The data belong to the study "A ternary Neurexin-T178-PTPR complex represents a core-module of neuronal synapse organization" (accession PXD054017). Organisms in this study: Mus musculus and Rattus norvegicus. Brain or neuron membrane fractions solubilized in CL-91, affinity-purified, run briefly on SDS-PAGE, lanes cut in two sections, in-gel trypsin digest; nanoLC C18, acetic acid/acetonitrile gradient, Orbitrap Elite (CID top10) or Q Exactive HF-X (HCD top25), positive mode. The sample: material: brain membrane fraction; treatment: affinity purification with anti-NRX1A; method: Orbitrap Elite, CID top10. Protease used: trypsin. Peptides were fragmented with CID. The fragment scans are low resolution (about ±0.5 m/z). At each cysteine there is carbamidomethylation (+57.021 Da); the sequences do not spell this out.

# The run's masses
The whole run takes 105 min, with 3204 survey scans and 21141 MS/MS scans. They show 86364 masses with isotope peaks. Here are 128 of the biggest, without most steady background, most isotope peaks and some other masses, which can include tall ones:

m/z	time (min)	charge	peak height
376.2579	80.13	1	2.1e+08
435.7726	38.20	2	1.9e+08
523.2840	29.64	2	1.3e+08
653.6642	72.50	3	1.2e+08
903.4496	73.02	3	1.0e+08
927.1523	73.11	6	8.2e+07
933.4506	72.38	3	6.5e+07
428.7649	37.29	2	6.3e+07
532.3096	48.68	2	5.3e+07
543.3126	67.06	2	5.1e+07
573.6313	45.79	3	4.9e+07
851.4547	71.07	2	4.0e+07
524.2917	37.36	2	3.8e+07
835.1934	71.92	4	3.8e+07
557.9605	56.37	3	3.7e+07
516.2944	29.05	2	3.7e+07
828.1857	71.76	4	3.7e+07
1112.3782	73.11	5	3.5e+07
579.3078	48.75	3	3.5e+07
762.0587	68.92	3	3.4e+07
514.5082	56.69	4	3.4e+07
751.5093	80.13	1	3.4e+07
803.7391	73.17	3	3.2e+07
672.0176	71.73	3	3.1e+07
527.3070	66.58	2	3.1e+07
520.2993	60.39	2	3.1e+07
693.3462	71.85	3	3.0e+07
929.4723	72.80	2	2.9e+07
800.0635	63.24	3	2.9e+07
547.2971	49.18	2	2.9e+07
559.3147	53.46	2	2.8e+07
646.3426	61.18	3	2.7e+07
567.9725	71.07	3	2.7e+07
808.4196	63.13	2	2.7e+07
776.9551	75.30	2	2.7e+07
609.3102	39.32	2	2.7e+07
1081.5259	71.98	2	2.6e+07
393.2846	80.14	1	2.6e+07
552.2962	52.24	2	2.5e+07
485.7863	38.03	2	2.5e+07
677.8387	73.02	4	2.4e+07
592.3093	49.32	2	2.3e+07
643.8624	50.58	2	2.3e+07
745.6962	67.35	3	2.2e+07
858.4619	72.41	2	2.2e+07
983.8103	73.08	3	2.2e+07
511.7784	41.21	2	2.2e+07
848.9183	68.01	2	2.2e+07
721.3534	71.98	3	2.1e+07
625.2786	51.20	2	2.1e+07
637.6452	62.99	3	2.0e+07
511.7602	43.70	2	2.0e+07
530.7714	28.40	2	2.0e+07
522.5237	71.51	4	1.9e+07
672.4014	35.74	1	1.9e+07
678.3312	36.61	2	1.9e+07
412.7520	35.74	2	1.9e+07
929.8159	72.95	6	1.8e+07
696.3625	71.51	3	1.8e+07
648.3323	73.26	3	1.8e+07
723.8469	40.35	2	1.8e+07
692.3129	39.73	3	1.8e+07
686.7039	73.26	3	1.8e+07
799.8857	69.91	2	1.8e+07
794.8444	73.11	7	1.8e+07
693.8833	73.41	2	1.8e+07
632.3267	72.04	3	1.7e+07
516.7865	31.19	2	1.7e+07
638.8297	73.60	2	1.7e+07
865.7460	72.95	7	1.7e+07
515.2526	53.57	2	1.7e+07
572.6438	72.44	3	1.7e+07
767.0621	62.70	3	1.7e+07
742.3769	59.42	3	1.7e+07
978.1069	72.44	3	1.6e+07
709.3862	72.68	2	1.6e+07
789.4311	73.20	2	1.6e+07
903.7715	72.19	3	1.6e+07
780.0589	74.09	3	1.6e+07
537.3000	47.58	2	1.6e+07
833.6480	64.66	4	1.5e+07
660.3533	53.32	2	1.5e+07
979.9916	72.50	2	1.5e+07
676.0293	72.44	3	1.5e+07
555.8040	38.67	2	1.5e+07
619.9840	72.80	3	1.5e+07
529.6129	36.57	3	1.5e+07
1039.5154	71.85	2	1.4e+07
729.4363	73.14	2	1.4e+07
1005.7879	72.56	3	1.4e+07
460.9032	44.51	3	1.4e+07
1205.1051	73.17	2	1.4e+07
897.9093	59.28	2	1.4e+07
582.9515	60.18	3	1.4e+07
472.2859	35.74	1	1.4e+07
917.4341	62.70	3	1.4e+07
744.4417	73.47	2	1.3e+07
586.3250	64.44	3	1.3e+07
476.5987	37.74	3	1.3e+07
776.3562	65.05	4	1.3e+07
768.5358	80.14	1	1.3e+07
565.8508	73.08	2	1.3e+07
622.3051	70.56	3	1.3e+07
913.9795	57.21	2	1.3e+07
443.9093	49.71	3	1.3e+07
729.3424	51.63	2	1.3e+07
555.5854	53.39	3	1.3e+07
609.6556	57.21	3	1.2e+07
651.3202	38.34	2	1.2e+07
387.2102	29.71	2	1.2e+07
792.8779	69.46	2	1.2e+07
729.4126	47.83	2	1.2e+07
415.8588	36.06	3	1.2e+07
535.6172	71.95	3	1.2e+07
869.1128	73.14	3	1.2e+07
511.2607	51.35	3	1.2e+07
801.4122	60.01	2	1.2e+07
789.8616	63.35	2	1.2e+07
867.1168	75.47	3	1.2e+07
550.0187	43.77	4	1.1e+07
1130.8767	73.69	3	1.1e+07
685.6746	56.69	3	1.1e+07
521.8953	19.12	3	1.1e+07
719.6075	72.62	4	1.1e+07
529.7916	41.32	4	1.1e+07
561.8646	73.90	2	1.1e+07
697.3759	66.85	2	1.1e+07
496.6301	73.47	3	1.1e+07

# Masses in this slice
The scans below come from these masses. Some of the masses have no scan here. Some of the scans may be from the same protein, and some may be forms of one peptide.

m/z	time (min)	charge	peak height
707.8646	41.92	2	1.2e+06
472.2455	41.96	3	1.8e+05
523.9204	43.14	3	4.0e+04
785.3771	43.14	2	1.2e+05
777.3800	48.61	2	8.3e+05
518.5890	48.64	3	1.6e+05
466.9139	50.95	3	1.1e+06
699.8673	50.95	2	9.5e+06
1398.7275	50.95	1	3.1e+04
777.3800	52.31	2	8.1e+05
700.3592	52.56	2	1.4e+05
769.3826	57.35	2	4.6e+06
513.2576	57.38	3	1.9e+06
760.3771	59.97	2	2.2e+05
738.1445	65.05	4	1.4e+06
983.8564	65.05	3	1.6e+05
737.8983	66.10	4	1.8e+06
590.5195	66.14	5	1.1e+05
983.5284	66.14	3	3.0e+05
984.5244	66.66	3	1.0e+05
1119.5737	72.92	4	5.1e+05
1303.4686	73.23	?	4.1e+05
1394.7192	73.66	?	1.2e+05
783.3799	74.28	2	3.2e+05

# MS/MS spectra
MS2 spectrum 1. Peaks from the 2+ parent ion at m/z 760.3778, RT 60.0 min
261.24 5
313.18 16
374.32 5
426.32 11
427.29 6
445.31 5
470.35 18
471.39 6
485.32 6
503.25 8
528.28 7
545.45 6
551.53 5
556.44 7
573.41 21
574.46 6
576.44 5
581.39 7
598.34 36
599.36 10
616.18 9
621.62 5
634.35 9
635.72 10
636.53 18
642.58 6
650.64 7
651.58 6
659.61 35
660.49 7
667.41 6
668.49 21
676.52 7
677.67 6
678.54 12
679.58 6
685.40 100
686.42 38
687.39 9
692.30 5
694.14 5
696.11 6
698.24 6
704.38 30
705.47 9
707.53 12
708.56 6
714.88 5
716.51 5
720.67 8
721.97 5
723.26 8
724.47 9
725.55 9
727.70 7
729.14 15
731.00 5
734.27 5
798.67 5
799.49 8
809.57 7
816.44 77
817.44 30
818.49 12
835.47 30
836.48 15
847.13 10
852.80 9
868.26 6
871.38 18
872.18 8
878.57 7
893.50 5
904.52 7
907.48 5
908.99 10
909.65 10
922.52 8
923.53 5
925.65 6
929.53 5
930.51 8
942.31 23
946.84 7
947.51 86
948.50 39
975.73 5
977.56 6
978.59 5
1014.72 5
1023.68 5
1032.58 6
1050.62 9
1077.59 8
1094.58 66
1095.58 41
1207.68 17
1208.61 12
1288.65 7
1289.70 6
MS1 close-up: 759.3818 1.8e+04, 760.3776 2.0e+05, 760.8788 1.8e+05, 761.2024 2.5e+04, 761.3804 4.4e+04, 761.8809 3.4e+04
Assignments: none made
Call: unidentified

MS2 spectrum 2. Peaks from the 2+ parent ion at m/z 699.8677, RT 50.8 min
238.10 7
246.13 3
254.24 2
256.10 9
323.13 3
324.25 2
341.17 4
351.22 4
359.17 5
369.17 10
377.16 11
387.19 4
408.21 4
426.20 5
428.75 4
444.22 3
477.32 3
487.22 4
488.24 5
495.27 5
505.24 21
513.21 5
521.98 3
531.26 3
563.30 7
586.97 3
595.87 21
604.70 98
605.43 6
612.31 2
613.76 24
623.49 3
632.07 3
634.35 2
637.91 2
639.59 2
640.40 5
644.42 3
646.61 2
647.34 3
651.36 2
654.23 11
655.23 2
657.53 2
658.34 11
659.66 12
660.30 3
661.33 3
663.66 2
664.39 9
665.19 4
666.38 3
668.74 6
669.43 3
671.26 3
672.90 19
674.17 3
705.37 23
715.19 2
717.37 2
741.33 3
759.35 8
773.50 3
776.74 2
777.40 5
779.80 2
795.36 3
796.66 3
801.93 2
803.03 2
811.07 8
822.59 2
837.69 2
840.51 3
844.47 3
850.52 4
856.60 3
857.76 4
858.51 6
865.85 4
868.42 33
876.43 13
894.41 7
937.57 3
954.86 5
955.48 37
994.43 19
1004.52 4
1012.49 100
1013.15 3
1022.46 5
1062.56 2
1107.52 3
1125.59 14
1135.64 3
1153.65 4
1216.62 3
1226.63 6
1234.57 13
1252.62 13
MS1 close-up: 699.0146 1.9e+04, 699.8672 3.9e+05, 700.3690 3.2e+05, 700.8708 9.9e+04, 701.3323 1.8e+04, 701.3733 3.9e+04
Assignments:
1012.49 y9+
604.70 y11-H2O++
955.48 y8+
868.42 y7+
613.76 y11++
705.37 y6+
505.24 y4+
994.43 y9-H2O+
1125.59 y10+
876.43 b9-H2O+
1234.57 b12-H2O+
1252.62 b12+
377.16 y3+
369.17 b4-H2O+
256.10 b3-H2O+
664.39 y12++
894.41 b9+
1226.63 y11+
777.40 b8-H2O+
488.24 y4-NH3+
1022.46 b10+
426.20 b5-H2O+
513.21 b6-H2O+
1004.52 b10-H2O+
850.52 y7-H2O+
387.19 b4+
487.22 y4-H2O+
1153.65 b11+
531.26 b6+
795.36 b8+
1107.52 y10-H2O+
444.22 b5+
Call: ATTLGSYTVQMVK (confidence 99%)
Protein: RIKEN cDNA D430041D05 gene (D430041D05Rik, A0A2R8VKG2)

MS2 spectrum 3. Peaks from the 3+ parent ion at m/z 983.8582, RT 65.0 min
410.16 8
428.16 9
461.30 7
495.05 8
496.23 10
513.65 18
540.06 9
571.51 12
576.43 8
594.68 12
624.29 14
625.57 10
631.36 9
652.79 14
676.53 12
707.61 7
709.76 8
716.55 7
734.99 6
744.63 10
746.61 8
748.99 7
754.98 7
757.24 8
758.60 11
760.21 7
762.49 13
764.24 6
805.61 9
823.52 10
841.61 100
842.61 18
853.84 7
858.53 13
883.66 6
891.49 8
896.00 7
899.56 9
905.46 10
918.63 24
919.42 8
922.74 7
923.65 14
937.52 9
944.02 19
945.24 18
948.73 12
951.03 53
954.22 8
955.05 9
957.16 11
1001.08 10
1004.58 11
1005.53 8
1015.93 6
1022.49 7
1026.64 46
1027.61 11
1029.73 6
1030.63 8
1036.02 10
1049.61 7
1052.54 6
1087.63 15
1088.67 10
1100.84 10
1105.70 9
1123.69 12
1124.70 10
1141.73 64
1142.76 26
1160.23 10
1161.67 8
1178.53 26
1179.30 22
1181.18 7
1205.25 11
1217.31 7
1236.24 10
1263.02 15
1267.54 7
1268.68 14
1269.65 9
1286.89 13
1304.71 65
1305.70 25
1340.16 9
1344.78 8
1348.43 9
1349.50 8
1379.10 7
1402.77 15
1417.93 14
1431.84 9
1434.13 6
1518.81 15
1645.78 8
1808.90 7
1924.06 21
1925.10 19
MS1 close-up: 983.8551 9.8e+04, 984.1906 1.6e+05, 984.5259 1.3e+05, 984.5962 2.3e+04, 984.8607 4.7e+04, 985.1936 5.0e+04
Assignments:
841.61 y9+ or y16++
1304.71 y13+
1141.73 y12+
951.03 y27+++
1026.64 y11+
1178.53 y22++
1142.76 y12+ isotope
1305.70 y13+ isotope
1924.06 b17+
1925.10 b17+ isotope
1087.63 b11-H2O+
1518.81 y15+
1417.93 y14+
1268.68 b12+
1286.89 b24-H2O++ or y13-H2O+
762.49 b8+
571.51 y12++
1123.69 y12-H2O+
1004.58 b10+
1027.61 y11+ isotope
1236.24 y23++ or b23-H2O++
1160.23 b21++
823.52 b15++ or y9-H2O+
1088.67 b11-H2O+ isotope
1124.70 y12-H2O+ isotope
905.46 b16++
744.63 y8+
1431.84 b13+
1105.70 b11+
631.36 y7+
1269.65 b12+ isotope
891.49 b9+
709.76 y14++
1645.78 b15+
576.43 b6-H2O+
1005.53 b10+ isotope
1808.90 b16+
760.21 y15++
716.55 b13++
896.00 b16-H2O++
Call: VPGPKDPAELTYYTLYN[Deamidated]GKPLLGTAAAK (confidence 98%)
Protein: RIKEN cDNA D430041D05 gene (D430041D05Rik, A0A2R8VKG2)

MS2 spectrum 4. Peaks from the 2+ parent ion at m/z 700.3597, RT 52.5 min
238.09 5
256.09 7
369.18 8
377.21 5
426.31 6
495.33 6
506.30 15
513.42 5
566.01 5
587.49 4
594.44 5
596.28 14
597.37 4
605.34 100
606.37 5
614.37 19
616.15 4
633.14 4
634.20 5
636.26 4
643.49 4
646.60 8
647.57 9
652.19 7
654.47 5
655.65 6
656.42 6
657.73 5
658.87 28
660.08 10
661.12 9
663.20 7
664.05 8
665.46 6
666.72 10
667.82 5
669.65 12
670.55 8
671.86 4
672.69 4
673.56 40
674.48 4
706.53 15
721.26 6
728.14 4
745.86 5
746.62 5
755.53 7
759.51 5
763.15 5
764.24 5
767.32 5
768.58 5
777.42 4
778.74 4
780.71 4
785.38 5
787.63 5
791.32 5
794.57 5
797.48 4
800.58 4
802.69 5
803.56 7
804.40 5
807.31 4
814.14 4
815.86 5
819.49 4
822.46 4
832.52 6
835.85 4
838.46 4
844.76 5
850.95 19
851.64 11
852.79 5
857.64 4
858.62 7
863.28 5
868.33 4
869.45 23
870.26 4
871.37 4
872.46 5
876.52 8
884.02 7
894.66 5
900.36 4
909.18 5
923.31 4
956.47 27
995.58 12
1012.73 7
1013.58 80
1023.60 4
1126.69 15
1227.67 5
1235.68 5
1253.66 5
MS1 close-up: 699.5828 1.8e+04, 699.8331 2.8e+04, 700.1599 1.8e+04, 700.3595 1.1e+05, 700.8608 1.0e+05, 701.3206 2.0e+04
Assignments:
605.34 y5+
1013.58 y9+
956.47 y8+
869.45 y7+
614.37 y11++
706.53 y6+
1126.69 y10+
506.30 y4+
995.58 a10+ or y9-H2O+
876.52 b9-H2O+
369.18 b4-H2O+
256.09 b3-H2O+
426.31 b5-H2O+
1227.67 y11+
1253.66 b12+
377.21 y3+
1235.68 b12-H2O+
606.37 y5+ isotope
870.26 y7+ isotope
777.42 b8-H2O+
1023.60 b10+
Call: ATTLGSYTVQ[Deamidated]MVK (confidence 99%)
Protein: RIKEN cDNA D430041D05 gene (D430041D05Rik, A0A2R8VKG2)

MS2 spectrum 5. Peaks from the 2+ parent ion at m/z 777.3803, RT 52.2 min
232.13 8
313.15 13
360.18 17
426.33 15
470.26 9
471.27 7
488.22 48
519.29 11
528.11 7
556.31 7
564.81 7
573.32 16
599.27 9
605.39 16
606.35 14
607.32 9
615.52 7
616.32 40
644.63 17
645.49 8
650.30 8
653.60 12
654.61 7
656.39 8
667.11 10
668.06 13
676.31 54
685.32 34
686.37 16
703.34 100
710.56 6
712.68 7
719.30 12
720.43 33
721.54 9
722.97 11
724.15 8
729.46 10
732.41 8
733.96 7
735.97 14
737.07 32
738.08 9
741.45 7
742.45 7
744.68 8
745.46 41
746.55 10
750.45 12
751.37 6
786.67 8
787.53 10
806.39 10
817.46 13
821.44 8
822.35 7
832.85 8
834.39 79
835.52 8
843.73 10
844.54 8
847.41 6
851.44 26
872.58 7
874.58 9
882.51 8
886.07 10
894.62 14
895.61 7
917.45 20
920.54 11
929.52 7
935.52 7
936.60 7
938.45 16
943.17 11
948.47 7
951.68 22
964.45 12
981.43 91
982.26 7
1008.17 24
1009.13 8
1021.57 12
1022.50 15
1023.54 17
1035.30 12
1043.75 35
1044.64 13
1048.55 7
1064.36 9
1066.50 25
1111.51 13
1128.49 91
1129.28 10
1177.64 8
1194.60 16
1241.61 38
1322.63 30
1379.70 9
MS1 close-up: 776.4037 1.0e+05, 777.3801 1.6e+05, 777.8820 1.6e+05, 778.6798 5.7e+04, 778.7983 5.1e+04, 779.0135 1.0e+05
Assignments:
703.34 y6+
981.43 y8+
1128.49 y9+
834.39 y7+
488.22 y4+
616.32 y5+
1241.61 y10+
685.32 y11++
720.43 b6+
1322.63 b11+
851.44 b7+
1066.50 b9+
360.18 y3+
573.32 b5+
1194.60 b10+
938.45 b8+
426.33 b4+
313.15 b3+
1111.51 y9-NH3+
964.45 y8-NH3+
920.54 b8-H2O+
470.26 y4-H2O+
721.54 b6+ isotope
1379.70 b12+
599.27 y5-NH3+
232.13 y2+
835.52 y7+ isotope
1177.64 b10-NH3+
564.81 y9++
982.26 y8+ isotope
556.31 b5-NH3+
1048.55 b9-H2O+
Call: LAQLFM[Oxidation]MSQQQGR (confidence 99%)
Protein: RIKEN cDNA D430041D05 gene (D430041D05Rik, A0A2R8VKG2)

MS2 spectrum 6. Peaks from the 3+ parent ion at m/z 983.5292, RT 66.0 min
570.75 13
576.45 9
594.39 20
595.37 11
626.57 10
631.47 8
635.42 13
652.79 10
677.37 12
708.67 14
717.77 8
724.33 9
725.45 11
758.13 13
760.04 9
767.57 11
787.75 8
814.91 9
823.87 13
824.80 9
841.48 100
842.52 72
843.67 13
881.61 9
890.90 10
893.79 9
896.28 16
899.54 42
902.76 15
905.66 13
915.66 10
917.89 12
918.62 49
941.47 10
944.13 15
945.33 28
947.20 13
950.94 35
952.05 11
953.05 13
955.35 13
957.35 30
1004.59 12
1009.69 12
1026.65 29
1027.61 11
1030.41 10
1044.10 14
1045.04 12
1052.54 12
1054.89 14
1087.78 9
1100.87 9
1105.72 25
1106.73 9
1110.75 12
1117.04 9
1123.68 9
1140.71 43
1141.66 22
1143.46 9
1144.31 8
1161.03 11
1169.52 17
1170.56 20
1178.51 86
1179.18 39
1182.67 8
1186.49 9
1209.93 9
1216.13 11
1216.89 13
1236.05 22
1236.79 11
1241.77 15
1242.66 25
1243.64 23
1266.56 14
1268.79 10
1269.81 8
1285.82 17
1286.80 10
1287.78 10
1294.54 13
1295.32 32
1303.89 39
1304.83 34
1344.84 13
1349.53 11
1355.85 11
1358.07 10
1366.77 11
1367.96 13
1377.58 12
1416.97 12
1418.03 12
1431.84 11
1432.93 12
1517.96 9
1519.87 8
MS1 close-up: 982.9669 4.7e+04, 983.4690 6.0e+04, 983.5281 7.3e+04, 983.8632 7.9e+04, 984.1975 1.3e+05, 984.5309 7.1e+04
Compared with scan 3, the neutral mass is about 0.99 Da lighter. Shared peaks include that scan's b10+, b11+, b12+, b13+, y7+, y11+, y22++ and y27+++.
Assignments:
841.48 y9+
1178.51 y22++
918.62 y26+++
1140.71 y12+
899.54 y25+++
1303.89 y13+
950.94 y27+++
1304.83 y13+ isotope
1295.32 b24++
1026.65 y11+
1105.72 b11+
1141.66 y12+ isotope
594.39 b6+
1054.89 b19++
1418.03 y14+ isotope
1004.59 b10+
1432.93 b13+ isotope
1416.97 y14+
1027.61 y11+ isotope
1431.84 b13+
1216.13 b22++
1268.79 b12+
1517.96 y15+
1106.73 b11+ isotope
1269.81 b12+ isotope
631.47 y7+
Call: VPGPKDPAELTYYTLYNGKPLLGTAAAK (confidence 99%)
Protein: RIKEN cDNA D430041D05 gene (D430041D05Rik, A0A2R8VKG2)

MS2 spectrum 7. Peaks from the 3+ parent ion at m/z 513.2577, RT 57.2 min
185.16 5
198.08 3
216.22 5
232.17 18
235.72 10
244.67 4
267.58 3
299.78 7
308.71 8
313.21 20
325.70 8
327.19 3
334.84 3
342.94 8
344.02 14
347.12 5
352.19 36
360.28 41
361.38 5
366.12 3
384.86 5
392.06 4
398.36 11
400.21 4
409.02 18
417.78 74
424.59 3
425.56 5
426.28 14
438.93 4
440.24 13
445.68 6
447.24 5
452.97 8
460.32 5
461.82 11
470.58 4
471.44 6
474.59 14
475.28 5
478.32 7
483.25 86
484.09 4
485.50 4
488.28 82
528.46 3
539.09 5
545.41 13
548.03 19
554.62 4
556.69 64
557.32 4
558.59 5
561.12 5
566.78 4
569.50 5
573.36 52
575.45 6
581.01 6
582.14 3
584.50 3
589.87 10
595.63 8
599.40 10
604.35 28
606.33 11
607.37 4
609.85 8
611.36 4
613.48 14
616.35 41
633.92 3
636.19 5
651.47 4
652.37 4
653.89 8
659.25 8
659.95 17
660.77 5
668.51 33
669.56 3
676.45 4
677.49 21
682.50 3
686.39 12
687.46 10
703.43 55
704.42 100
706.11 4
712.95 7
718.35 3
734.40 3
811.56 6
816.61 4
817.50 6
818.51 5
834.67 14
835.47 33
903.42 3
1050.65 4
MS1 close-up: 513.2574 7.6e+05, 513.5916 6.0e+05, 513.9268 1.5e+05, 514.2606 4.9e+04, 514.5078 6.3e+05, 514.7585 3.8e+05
Against scan 5, the neutral mass is about 15.99 Da lighter. The peaks in common include scan 5's b3+, b4+, b5+, y2+, y3+, y4+, y5+ and y6+. Shifted by that mass, divided by the ion's charge: scan 5's b6+ to 704.42, b7+ to 835.47, b9+ to 1050.65, y9++ to 556.69, y11++ to 677.49.
Assignments:
704.42 b6+
483.25 y8++
488.28 y4+
417.78 y7++
556.69 y9++
703.43 y6+
573.36 b5+
616.35 y5+
360.28 y3+
352.19 y6++
835.47 b7+
668.51 y11-H2O++
604.35 y10-H2O++
677.49 y11++
313.21 b3+
548.03 y9-H2O++
232.17 y2+
426.28 b4+
613.48 y10++
545.41 a5+
686.39 b6-H2O+ or y6-NH3+
461.82 b8++
589.87 b10++
599.40 y5-NH3+
653.89 b11++
452.97 b8-H2O++
712.95 y12++
185.16 b2+
361.38 y3+ isotope
1050.65 b9+
Call: LAQLFMMSQQQGR (confidence 99%)
Protein: RIKEN cDNA D430041D05 gene (D430041D05Rik, A0A2R8VKG2)

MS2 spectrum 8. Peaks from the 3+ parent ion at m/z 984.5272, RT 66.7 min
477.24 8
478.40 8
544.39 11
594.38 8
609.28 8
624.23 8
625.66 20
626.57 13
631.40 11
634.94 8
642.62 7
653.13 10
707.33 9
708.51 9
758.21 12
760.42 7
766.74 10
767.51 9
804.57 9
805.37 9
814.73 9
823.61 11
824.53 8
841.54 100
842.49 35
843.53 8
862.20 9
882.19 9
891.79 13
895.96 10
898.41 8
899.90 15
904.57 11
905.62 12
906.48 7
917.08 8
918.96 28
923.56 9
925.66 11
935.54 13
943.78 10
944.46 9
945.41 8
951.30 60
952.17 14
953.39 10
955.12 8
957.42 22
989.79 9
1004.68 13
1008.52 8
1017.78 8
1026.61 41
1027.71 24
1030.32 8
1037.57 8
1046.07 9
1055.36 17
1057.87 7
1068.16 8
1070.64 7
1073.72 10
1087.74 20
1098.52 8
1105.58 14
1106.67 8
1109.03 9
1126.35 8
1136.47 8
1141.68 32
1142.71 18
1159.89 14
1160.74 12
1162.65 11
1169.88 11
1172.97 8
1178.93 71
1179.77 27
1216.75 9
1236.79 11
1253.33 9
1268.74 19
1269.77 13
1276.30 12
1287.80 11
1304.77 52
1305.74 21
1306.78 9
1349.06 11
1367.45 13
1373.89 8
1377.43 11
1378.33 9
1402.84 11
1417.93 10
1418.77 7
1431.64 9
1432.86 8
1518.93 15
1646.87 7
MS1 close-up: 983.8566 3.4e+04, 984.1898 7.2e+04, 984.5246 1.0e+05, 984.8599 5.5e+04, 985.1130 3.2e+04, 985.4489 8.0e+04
Assignments:
841.54 y9+
1178.93 y22++
951.30 y27+++
1304.77 y13+
1026.61 y11+
842.49 y9+ isotope
1141.68 y12+
1027.71 y11+ isotope
1305.74 y13+ isotope
1268.74 b12+
1142.71 y12+ isotope
1055.36 b19++
1518.93 y15+
1105.58 b11+
1004.68 b10+
1269.77 b12+ isotope
631.40 y7+
1349.06 y25++
823.61 b15++ or y9-H2O+
1377.43 y26++
1417.93 y14+
653.13 y13++
1216.75 b22++
1106.67 b11+ isotope
594.38 b6+
634.94 b12++
1030.32 y19++
1418.77 y14+ isotope
760.42 y15++
Call: VPGPKDPAELTYYTLYN[Deamidated]GKPLLGTAAAK at M+2 (confidence 70%) or other (confidence 30%)
Protein: RIKEN cDNA D430041D05 gene (D430041D05Rik, A0A2R8VKG2), if the peptide is right

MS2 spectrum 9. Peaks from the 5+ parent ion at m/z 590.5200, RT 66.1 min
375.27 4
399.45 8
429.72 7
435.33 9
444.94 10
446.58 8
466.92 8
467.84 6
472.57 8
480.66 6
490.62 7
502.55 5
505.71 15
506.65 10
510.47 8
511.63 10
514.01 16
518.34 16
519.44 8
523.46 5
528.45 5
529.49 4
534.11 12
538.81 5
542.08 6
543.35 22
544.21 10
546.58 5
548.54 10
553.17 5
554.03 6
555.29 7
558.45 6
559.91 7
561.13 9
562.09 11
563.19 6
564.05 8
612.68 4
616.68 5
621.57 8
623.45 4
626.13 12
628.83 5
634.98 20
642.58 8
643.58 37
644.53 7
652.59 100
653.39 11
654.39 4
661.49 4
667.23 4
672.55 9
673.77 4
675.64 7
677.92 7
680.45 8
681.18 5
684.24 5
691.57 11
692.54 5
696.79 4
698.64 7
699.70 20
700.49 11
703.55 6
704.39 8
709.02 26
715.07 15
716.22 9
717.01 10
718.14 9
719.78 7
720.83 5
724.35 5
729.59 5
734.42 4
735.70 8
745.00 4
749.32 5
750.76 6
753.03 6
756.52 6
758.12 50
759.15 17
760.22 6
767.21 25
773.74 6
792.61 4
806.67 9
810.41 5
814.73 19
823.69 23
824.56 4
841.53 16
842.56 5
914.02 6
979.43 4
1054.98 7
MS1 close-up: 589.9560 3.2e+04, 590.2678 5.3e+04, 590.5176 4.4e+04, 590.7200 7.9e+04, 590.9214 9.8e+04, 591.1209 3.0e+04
Assignments:
652.59 y13++
758.12 b14-H2O++
709.02 y14++
767.21 b14++
823.69 b15++
634.98 b12++
514.01 y11++
841.53 y9+
518.34 y6+
691.57 b7+
842.56 y9+ isotope
692.54 b7+ isotope
Call: VPGPKDPAELTYYTLYNGKPLLGTAAAK (confidence 99%)
Protein: RIKEN cDNA D430041D05 gene (D430041D05Rik, A0A2R8VKG2)

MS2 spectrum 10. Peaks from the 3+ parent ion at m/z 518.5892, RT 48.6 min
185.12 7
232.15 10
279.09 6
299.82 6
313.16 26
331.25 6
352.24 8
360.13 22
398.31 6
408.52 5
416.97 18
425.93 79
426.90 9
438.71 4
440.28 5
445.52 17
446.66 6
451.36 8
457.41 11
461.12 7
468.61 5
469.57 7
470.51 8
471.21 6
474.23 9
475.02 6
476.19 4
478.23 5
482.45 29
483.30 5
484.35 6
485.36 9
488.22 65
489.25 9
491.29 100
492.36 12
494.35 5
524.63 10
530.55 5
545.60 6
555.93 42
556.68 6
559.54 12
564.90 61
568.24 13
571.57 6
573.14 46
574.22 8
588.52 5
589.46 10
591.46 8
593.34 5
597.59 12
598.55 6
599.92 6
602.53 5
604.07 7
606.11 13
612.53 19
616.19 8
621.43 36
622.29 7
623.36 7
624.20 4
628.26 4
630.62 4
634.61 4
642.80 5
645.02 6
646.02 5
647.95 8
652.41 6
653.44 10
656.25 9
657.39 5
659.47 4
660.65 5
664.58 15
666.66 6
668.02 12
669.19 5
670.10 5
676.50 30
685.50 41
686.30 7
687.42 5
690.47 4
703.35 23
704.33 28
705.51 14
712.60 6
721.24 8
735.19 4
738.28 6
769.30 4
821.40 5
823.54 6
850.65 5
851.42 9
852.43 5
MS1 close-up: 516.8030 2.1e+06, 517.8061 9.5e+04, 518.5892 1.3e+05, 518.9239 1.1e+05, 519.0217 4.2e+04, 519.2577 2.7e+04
Same neutral mass as scan 5, in a different charge state, but 4 min earlier. A modification may sit on another residue here, which would move the fragments between the two sites. The peaks in common include that scan's b7+, y2+, y3+, y4+, y5+, y6+, y9++ and y11++.
Assignments:
491.29 y8++
425.93 y7++
488.22 y4+
564.90 y9++
573.14 b5+
685.50 y11++
621.43 y10++
704.33 b6+
313.16 b3+
703.35 y6+
360.13 y3+
705.51 b6+ isotope
597.59 b10++
232.15 y2+
489.25 y4+ isotope
851.42 b7+
616.19 y5+
574.22 b5+ isotope
185.12 b2+
852.43 b7+ isotope
Call: LAQLFMM[Oxidation]SQQQGR (confidence 98%)
Protein: RIKEN cDNA D430041D05 gene (D430041D05Rik, A0A2R8VKG2)

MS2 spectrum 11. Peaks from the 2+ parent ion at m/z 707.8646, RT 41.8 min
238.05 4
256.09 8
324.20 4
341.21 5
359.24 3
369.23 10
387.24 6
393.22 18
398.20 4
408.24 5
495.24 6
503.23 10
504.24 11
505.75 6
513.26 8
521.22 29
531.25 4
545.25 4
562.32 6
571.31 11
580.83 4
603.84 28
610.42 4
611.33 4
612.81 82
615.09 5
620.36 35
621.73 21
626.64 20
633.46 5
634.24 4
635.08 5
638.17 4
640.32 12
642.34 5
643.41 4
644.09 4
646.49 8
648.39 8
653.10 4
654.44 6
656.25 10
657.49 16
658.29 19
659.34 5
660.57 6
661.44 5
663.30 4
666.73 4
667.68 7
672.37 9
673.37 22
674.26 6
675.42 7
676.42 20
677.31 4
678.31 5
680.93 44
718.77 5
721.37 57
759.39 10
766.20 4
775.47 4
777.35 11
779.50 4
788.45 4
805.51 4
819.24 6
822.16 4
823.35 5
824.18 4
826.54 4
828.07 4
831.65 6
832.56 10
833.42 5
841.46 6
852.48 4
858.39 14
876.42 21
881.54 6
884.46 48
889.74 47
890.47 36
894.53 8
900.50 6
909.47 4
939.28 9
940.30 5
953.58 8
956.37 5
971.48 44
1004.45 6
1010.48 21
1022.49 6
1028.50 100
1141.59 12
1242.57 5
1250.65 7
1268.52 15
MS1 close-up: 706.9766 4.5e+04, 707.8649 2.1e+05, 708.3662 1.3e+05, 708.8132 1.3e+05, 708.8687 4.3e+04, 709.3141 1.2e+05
Against scan 2, this peptide measures about 15.99 Da heavier. The peaks in common include that scan's b4+, b6+, b9+ and b10+. Shifted by that mass: scan 2's b12+ to 1268.52, y3+ to 393.22, y4+ to 521.22, y6+ to 721.37, y7+ to 884.46.
Assignments:
1028.50 y9+
612.81 y11-H2O++
721.37 y6+
884.46 y7+
971.48 y8+
620.36 y5+
521.22 y4+
1010.48 y9-H2O+
621.73 y11++
876.42 b9-H2O+
676.42 b7-H2O+
393.22 y3+
1268.52 b12+
1141.59 y10+
504.24 y4-NH3+
571.31 y10++
777.35 b8-H2O+
369.23 b4-H2O+
503.23 y4-H2O+ or a6+
672.37 y12++
894.53 b9+
256.09 b3-H2O+
513.26 b6-H2O+
1250.65 b12-H2O+
1022.49 b10+
1004.45 b10-H2O+
387.24 b4+
1242.57 y11+
531.25 b6+
677.31 b7-H2O+ isotope
359.24 a4+
Call: ATTLGSYTVQM[Oxidation]VK (confidence 99%)
Protein: RIKEN cDNA D430041D05 gene (D430041D05Rik, A0A2R8VKG2)

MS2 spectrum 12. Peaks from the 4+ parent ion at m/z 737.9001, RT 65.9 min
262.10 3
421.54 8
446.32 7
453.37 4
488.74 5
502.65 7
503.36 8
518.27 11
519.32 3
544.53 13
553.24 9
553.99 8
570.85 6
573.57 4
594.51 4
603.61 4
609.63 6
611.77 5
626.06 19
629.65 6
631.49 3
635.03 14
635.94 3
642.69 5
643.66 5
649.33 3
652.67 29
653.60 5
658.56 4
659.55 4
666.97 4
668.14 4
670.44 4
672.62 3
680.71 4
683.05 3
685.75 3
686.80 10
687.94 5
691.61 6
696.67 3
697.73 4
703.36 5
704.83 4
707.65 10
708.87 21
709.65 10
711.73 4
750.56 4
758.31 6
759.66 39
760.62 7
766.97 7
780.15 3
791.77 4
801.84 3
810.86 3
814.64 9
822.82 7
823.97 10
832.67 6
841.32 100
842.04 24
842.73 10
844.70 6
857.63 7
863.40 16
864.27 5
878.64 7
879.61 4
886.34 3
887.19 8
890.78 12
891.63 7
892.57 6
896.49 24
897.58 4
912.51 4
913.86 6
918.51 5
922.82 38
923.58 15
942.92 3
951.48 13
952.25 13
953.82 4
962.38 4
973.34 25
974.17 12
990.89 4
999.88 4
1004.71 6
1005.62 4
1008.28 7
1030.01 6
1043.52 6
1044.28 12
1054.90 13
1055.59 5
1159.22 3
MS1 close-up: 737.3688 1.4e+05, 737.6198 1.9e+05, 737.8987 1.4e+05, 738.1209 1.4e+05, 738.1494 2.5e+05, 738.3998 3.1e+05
Same neutral mass as scan 9, in a different charge state and at about the same time. The peaks in common include that scan's b12++, y6+, y13++ and y14++.
Assignments:
841.32 y9+ or y16++
759.66 y15++
922.82 y17++
652.67 y13++
973.34 y18++
708.87 y14++
863.40 a9+
635.03 b12++
1054.90 b19++
951.48 y10-H2O+
518.27 y6+
686.80 y19+++
553.24 b11++
814.64 b15-H2O++
421.54 y9++
631.49 y7+
519.32 y6+ isotope
Call: VPGPKDPAELTYYTLYNGKPLLGTAAAK (confidence 99%)
Protein: RIKEN cDNA D430041D05 gene (D430041D05Rik, A0A2R8VKG2)

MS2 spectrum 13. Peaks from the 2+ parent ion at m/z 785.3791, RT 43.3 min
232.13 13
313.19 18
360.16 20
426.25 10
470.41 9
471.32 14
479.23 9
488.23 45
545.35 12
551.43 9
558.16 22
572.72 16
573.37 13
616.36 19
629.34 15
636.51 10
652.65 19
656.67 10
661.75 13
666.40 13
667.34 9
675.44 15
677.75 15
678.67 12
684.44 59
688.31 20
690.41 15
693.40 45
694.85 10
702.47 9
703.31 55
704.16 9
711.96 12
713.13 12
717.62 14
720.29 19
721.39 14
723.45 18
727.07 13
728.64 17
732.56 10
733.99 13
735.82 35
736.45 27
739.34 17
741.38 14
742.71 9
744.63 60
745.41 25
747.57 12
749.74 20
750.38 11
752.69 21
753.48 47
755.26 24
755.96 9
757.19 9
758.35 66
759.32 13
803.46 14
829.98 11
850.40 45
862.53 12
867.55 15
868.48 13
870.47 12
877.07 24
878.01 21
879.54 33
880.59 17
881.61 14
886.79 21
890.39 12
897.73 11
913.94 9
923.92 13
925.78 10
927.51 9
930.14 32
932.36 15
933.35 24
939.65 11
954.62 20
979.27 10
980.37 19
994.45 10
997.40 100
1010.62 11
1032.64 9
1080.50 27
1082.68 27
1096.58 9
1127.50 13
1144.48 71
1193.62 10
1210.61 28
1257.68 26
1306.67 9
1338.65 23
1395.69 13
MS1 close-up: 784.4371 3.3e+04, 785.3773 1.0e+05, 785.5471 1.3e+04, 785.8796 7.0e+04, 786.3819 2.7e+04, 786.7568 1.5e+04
Compared with scan 5, the neutral mass is about 16.00 Da heavier. The peaks in common include that scan's b4+, b5+, b6+, y2+, y3+, y4+, y5+ and y6+. Moved by the same mass: scan 5's b10+ to 1210.61, b11+ to 1338.65, b12+ to 1395.69, y7+ to 850.40, y8+ to 997.40.
Assignments:
997.40 y8+
1144.48 y9+
684.44 y11-H2O++
703.31 y6+
488.23 y4+
693.40 y11++
850.40 y7+
1210.61 b10+
1257.68 y10+
1338.65 b11+
360.16 y3+
720.29 b6+
616.36 y5+
980.37 y8-NH3+
313.19 b3+
572.72 y9++
629.34 y10++
1395.69 b12+
1127.50 y9-NH3+
232.13 y2+
573.37 b5+
545.35 a5+
426.25 b4+
704.16 y6+ isotope
702.47 b6-H2O+
Call: LAQLFM[Oxidation]M[Oxidation]SQQQGR (confidence 99%)
Protein: RIKEN cDNA D430041D05 gene (D430041D05Rik, A0A2R8VKG2)

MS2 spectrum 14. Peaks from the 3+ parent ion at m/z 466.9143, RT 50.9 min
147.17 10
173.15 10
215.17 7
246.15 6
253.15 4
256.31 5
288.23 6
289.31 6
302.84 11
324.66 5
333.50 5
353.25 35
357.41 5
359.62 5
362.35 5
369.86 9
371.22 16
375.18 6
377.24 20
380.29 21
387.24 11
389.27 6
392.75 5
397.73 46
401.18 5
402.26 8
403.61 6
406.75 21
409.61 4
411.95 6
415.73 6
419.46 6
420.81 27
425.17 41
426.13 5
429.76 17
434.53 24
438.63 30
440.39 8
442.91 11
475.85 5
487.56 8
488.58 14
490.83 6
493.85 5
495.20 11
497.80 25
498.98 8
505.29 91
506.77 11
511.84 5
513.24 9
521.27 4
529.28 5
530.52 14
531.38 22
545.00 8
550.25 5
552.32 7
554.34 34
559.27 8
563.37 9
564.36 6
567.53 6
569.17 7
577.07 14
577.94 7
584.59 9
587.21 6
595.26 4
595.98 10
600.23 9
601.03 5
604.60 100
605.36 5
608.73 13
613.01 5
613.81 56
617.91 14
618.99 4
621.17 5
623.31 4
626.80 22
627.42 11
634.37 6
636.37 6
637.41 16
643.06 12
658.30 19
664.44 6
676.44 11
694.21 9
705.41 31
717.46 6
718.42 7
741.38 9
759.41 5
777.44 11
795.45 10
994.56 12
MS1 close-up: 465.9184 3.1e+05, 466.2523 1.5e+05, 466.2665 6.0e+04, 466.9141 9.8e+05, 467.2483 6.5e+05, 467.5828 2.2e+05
The same neutral mass as scan 2, in a different charge state and at about the same time. The peaks in common include scan 2's b4+, b6+, b8+, y3+, y4+, y6+, y11++ and y12++.
Assignments:
505.29 y4+
613.81 y11++
353.25 y6++
554.34 y10-H2O++
705.41 y6+
438.63 b9-H2O++
531.38 b6+
626.80 b12++
377.24 y3+
617.91 b12-H2O++
994.56 y9-H2O+ or a10+
387.24 b4+
302.84 y5++
506.77 y9++
777.44 b8-H2O+
795.45 b8+
147.17 y1+
173.15 b2+
513.24 b6-H2O+
563.37 y10++
664.44 y12++
511.84 b10++
Call: ATTLGSYTVQMVK (confidence 99%)
Protein: RIKEN cDNA D430041D05 gene (D430041D05Rik, A0A2R8VKG2)

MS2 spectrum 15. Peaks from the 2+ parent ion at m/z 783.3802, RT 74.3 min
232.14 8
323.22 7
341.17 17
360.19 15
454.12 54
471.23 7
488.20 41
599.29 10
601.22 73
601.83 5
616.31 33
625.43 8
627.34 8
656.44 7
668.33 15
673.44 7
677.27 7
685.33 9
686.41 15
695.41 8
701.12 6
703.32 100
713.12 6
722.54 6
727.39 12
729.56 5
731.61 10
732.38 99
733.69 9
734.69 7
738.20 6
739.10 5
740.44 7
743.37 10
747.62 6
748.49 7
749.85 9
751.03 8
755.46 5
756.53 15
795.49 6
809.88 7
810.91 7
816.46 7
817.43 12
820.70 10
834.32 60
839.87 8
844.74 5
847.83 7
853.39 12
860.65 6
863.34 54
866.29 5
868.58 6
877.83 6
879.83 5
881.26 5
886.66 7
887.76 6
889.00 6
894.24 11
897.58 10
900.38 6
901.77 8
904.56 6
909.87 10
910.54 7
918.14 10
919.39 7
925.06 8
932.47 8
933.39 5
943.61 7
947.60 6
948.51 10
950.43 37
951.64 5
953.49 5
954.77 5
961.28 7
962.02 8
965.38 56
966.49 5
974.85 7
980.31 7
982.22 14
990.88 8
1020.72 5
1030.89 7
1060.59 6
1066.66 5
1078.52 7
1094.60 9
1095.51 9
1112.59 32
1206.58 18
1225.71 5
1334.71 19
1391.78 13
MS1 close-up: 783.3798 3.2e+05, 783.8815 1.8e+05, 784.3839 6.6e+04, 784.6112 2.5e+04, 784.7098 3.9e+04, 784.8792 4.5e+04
Against scan 7, the neutral mass is about 27.99 Da heavier. Shared peaks include scan 7's y2+, y3+, y4+, y5+, y6+ and y11++. Moved by the same mass: scan 7's b3+ to 341.17, b4+ to 454.12, b5+ to 601.22, b6+ to 732.38, b7+ to 863.34.
Assignments:
703.32 y6+
732.38 b6+
601.22 b5+
834.32 y7+
965.38 y8+
863.34 b7+
454.12 b4+
488.20 y4+
950.43 b8+
616.31 y5+
1112.59 y9+
1334.71 b11+
1206.58 b10+
341.17 b3+
360.19 y3+
668.33 y11-H2O++
1391.78 b12+
817.43 y7-NH3+
599.29 y5-NH3+
685.33 y6-H2O+
1095.51 y9-NH3+
232.14 y2+
932.47 b8-H2O+
816.46 y7-H2O+
1078.52 b9+
471.23 y4-NH3+
677.27 y11++
323.22 b3-H2O+
966.49 y8+ isotope
1225.71 y10+
Call: [Formyl]-LAQLFMMSQQQGR (confidence 90%)
Protein: RIKEN cDNA D430041D05 gene (D430041D05Rik, A0A2R8VKG2)

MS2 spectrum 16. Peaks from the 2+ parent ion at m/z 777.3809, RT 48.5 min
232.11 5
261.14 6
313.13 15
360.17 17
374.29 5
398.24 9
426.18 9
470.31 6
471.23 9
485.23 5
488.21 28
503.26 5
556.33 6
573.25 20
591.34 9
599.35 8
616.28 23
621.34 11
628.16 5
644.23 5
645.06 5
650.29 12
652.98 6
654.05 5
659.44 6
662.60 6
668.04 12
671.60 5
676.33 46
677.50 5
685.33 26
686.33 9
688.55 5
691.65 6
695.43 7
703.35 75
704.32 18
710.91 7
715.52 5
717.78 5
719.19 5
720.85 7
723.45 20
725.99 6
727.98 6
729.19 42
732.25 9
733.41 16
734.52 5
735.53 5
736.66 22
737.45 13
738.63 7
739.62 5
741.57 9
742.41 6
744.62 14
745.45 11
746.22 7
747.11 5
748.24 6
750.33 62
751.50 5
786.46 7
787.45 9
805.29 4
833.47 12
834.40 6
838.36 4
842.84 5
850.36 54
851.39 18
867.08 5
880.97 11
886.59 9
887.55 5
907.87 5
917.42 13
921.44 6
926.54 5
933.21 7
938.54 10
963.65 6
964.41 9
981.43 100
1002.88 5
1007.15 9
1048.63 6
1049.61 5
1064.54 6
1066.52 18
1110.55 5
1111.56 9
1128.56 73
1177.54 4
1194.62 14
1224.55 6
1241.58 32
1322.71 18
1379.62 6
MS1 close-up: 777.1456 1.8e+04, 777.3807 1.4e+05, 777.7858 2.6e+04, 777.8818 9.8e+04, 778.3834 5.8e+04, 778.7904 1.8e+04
The same precursor as scan 5, but 4 min earlier. A modification may sit on another residue here, which would move the fragments between the two sites. Shared peaks include that scan's y2+, y3+, y4+, y5+, y6+, y8+, y9+ and y10+.
Assignments:
981.43 y8+
703.35 y6+
1128.56 y9+
850.36 y7+
676.33 y11-H2O++ or a6+
1241.58 y10+
488.21 y4+
685.33 y6-H2O+ or y11++
616.28 y5+
573.25 b5+
1066.52 b9+
1322.71 b11+
360.17 y3+
313.13 b3+
1194.62 b10+
833.47 b7-H2O+
621.34 y10++
938.54 b8+
398.24 a4+
964.41 y8-NH3+
426.18 b4+
471.23 y4-NH3+
599.35 y5-NH3+
720.85 y12++
556.33 b5-NH3+
470.31 y4-H2O+
1224.55 y10-NH3+
921.44 b8-NH3+
1379.62 b12+
1110.55 y9-H2O+
232.11 y2+
1177.54 b10-NH3+
Call: LAQLFMM[Oxidation]SQQQGR (confidence 99%)
Protein: RIKEN cDNA D430041D05 gene (D430041D05Rik, A0A2R8VKG2)

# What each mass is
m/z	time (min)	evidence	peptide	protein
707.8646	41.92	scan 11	ATTLGSYTVQM[Oxidation]VK	RIKEN cDNA D430041D05 gene (A0A2R8VKG2)
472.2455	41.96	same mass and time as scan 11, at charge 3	ATTLGSYTVQM[Oxidation]VK	RIKEN cDNA D430041D05 gene (A0A2R8VKG2)
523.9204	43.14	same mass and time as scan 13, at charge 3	LAQLFM[Oxidation]M[Oxidation]SQQQGR	RIKEN cDNA D430041D05 gene (A0A2R8VKG2)
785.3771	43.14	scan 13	LAQLFM[Oxidation]M[Oxidation]SQQQGR	RIKEN cDNA D430041D05 gene (A0A2R8VKG2)
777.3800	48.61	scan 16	LAQLFMM[Oxidation]SQQQGR	RIKEN cDNA D430041D05 gene (A0A2R8VKG2)
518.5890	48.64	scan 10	LAQLFMM[Oxidation]SQQQGR	RIKEN cDNA D430041D05 gene (A0A2R8VKG2)
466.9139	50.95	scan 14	ATTLGSYTVQMVK	RIKEN cDNA D430041D05 gene (A0A2R8VKG2)
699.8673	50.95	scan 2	ATTLGSYTVQMVK	RIKEN cDNA D430041D05 gene (A0A2R8VKG2)
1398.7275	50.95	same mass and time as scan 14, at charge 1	ATTLGSYTVQMVK	RIKEN cDNA D430041D05 gene (A0A2R8VKG2)
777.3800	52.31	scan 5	LAQLFM[Oxidation]MSQQQGR	RIKEN cDNA D430041D05 gene (A0A2R8VKG2)
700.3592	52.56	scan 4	ATTLGSYTVQ[Deamidated]MVK	RIKEN cDNA D430041D05 gene (A0A2R8VKG2)
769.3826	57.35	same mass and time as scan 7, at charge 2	LAQLFMMSQQQGR	RIKEN cDNA D430041D05 gene (A0A2R8VKG2)
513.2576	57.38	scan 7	LAQLFMMSQQQGR	RIKEN cDNA D430041D05 gene (A0A2R8VKG2)
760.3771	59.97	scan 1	no label	-
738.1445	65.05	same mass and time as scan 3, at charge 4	VPGPKDPAELTYYTLYN[Deamidated]GKPLLGTAAAK	RIKEN cDNA D430041D05 gene (A0A2R8VKG2)
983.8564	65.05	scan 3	VPGPKDPAELTYYTLYN[Deamidated]GKPLLGTAAAK	RIKEN cDNA D430041D05 gene (A0A2R8VKG2)
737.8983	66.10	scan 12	VPGPKDPAELTYYTLYNGKPLLGTAAAK	RIKEN cDNA D430041D05 gene (A0A2R8VKG2)
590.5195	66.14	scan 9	VPGPKDPAELTYYTLYNGKPLLGTAAAK	RIKEN cDNA D430041D05 gene (A0A2R8VKG2)
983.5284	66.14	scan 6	VPGPKDPAELTYYTLYNGKPLLGTAAAK	RIKEN cDNA D430041D05 gene (A0A2R8VKG2)
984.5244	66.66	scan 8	VPGPKDPAELTYYTLYN[Deamidated]GKPLLGTAAAK at M+2 (uncertain)	RIKEN cDNA D430041D05 gene (A0A2R8VKG2), if the peptide is right
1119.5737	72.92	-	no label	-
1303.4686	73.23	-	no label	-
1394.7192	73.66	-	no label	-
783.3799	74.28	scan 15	[Formyl]-LAQLFMMSQQQGR	RIKEN cDNA D430041D05 gene (A0A2R8VKG2)

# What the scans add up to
- Scans 2, 3, 4, 5, 6, 7, 9, 10, 11, 12, 13, 14, 15 and 16: 3 peptides of RIKEN cDNA D430041D05 gene (D430041D05Rik, A0A2R8VKG2). These scans cover residues 1338-1350, 1355-1367 and 1371-1398 of its 2099 residues. Scan 8 may belong here too.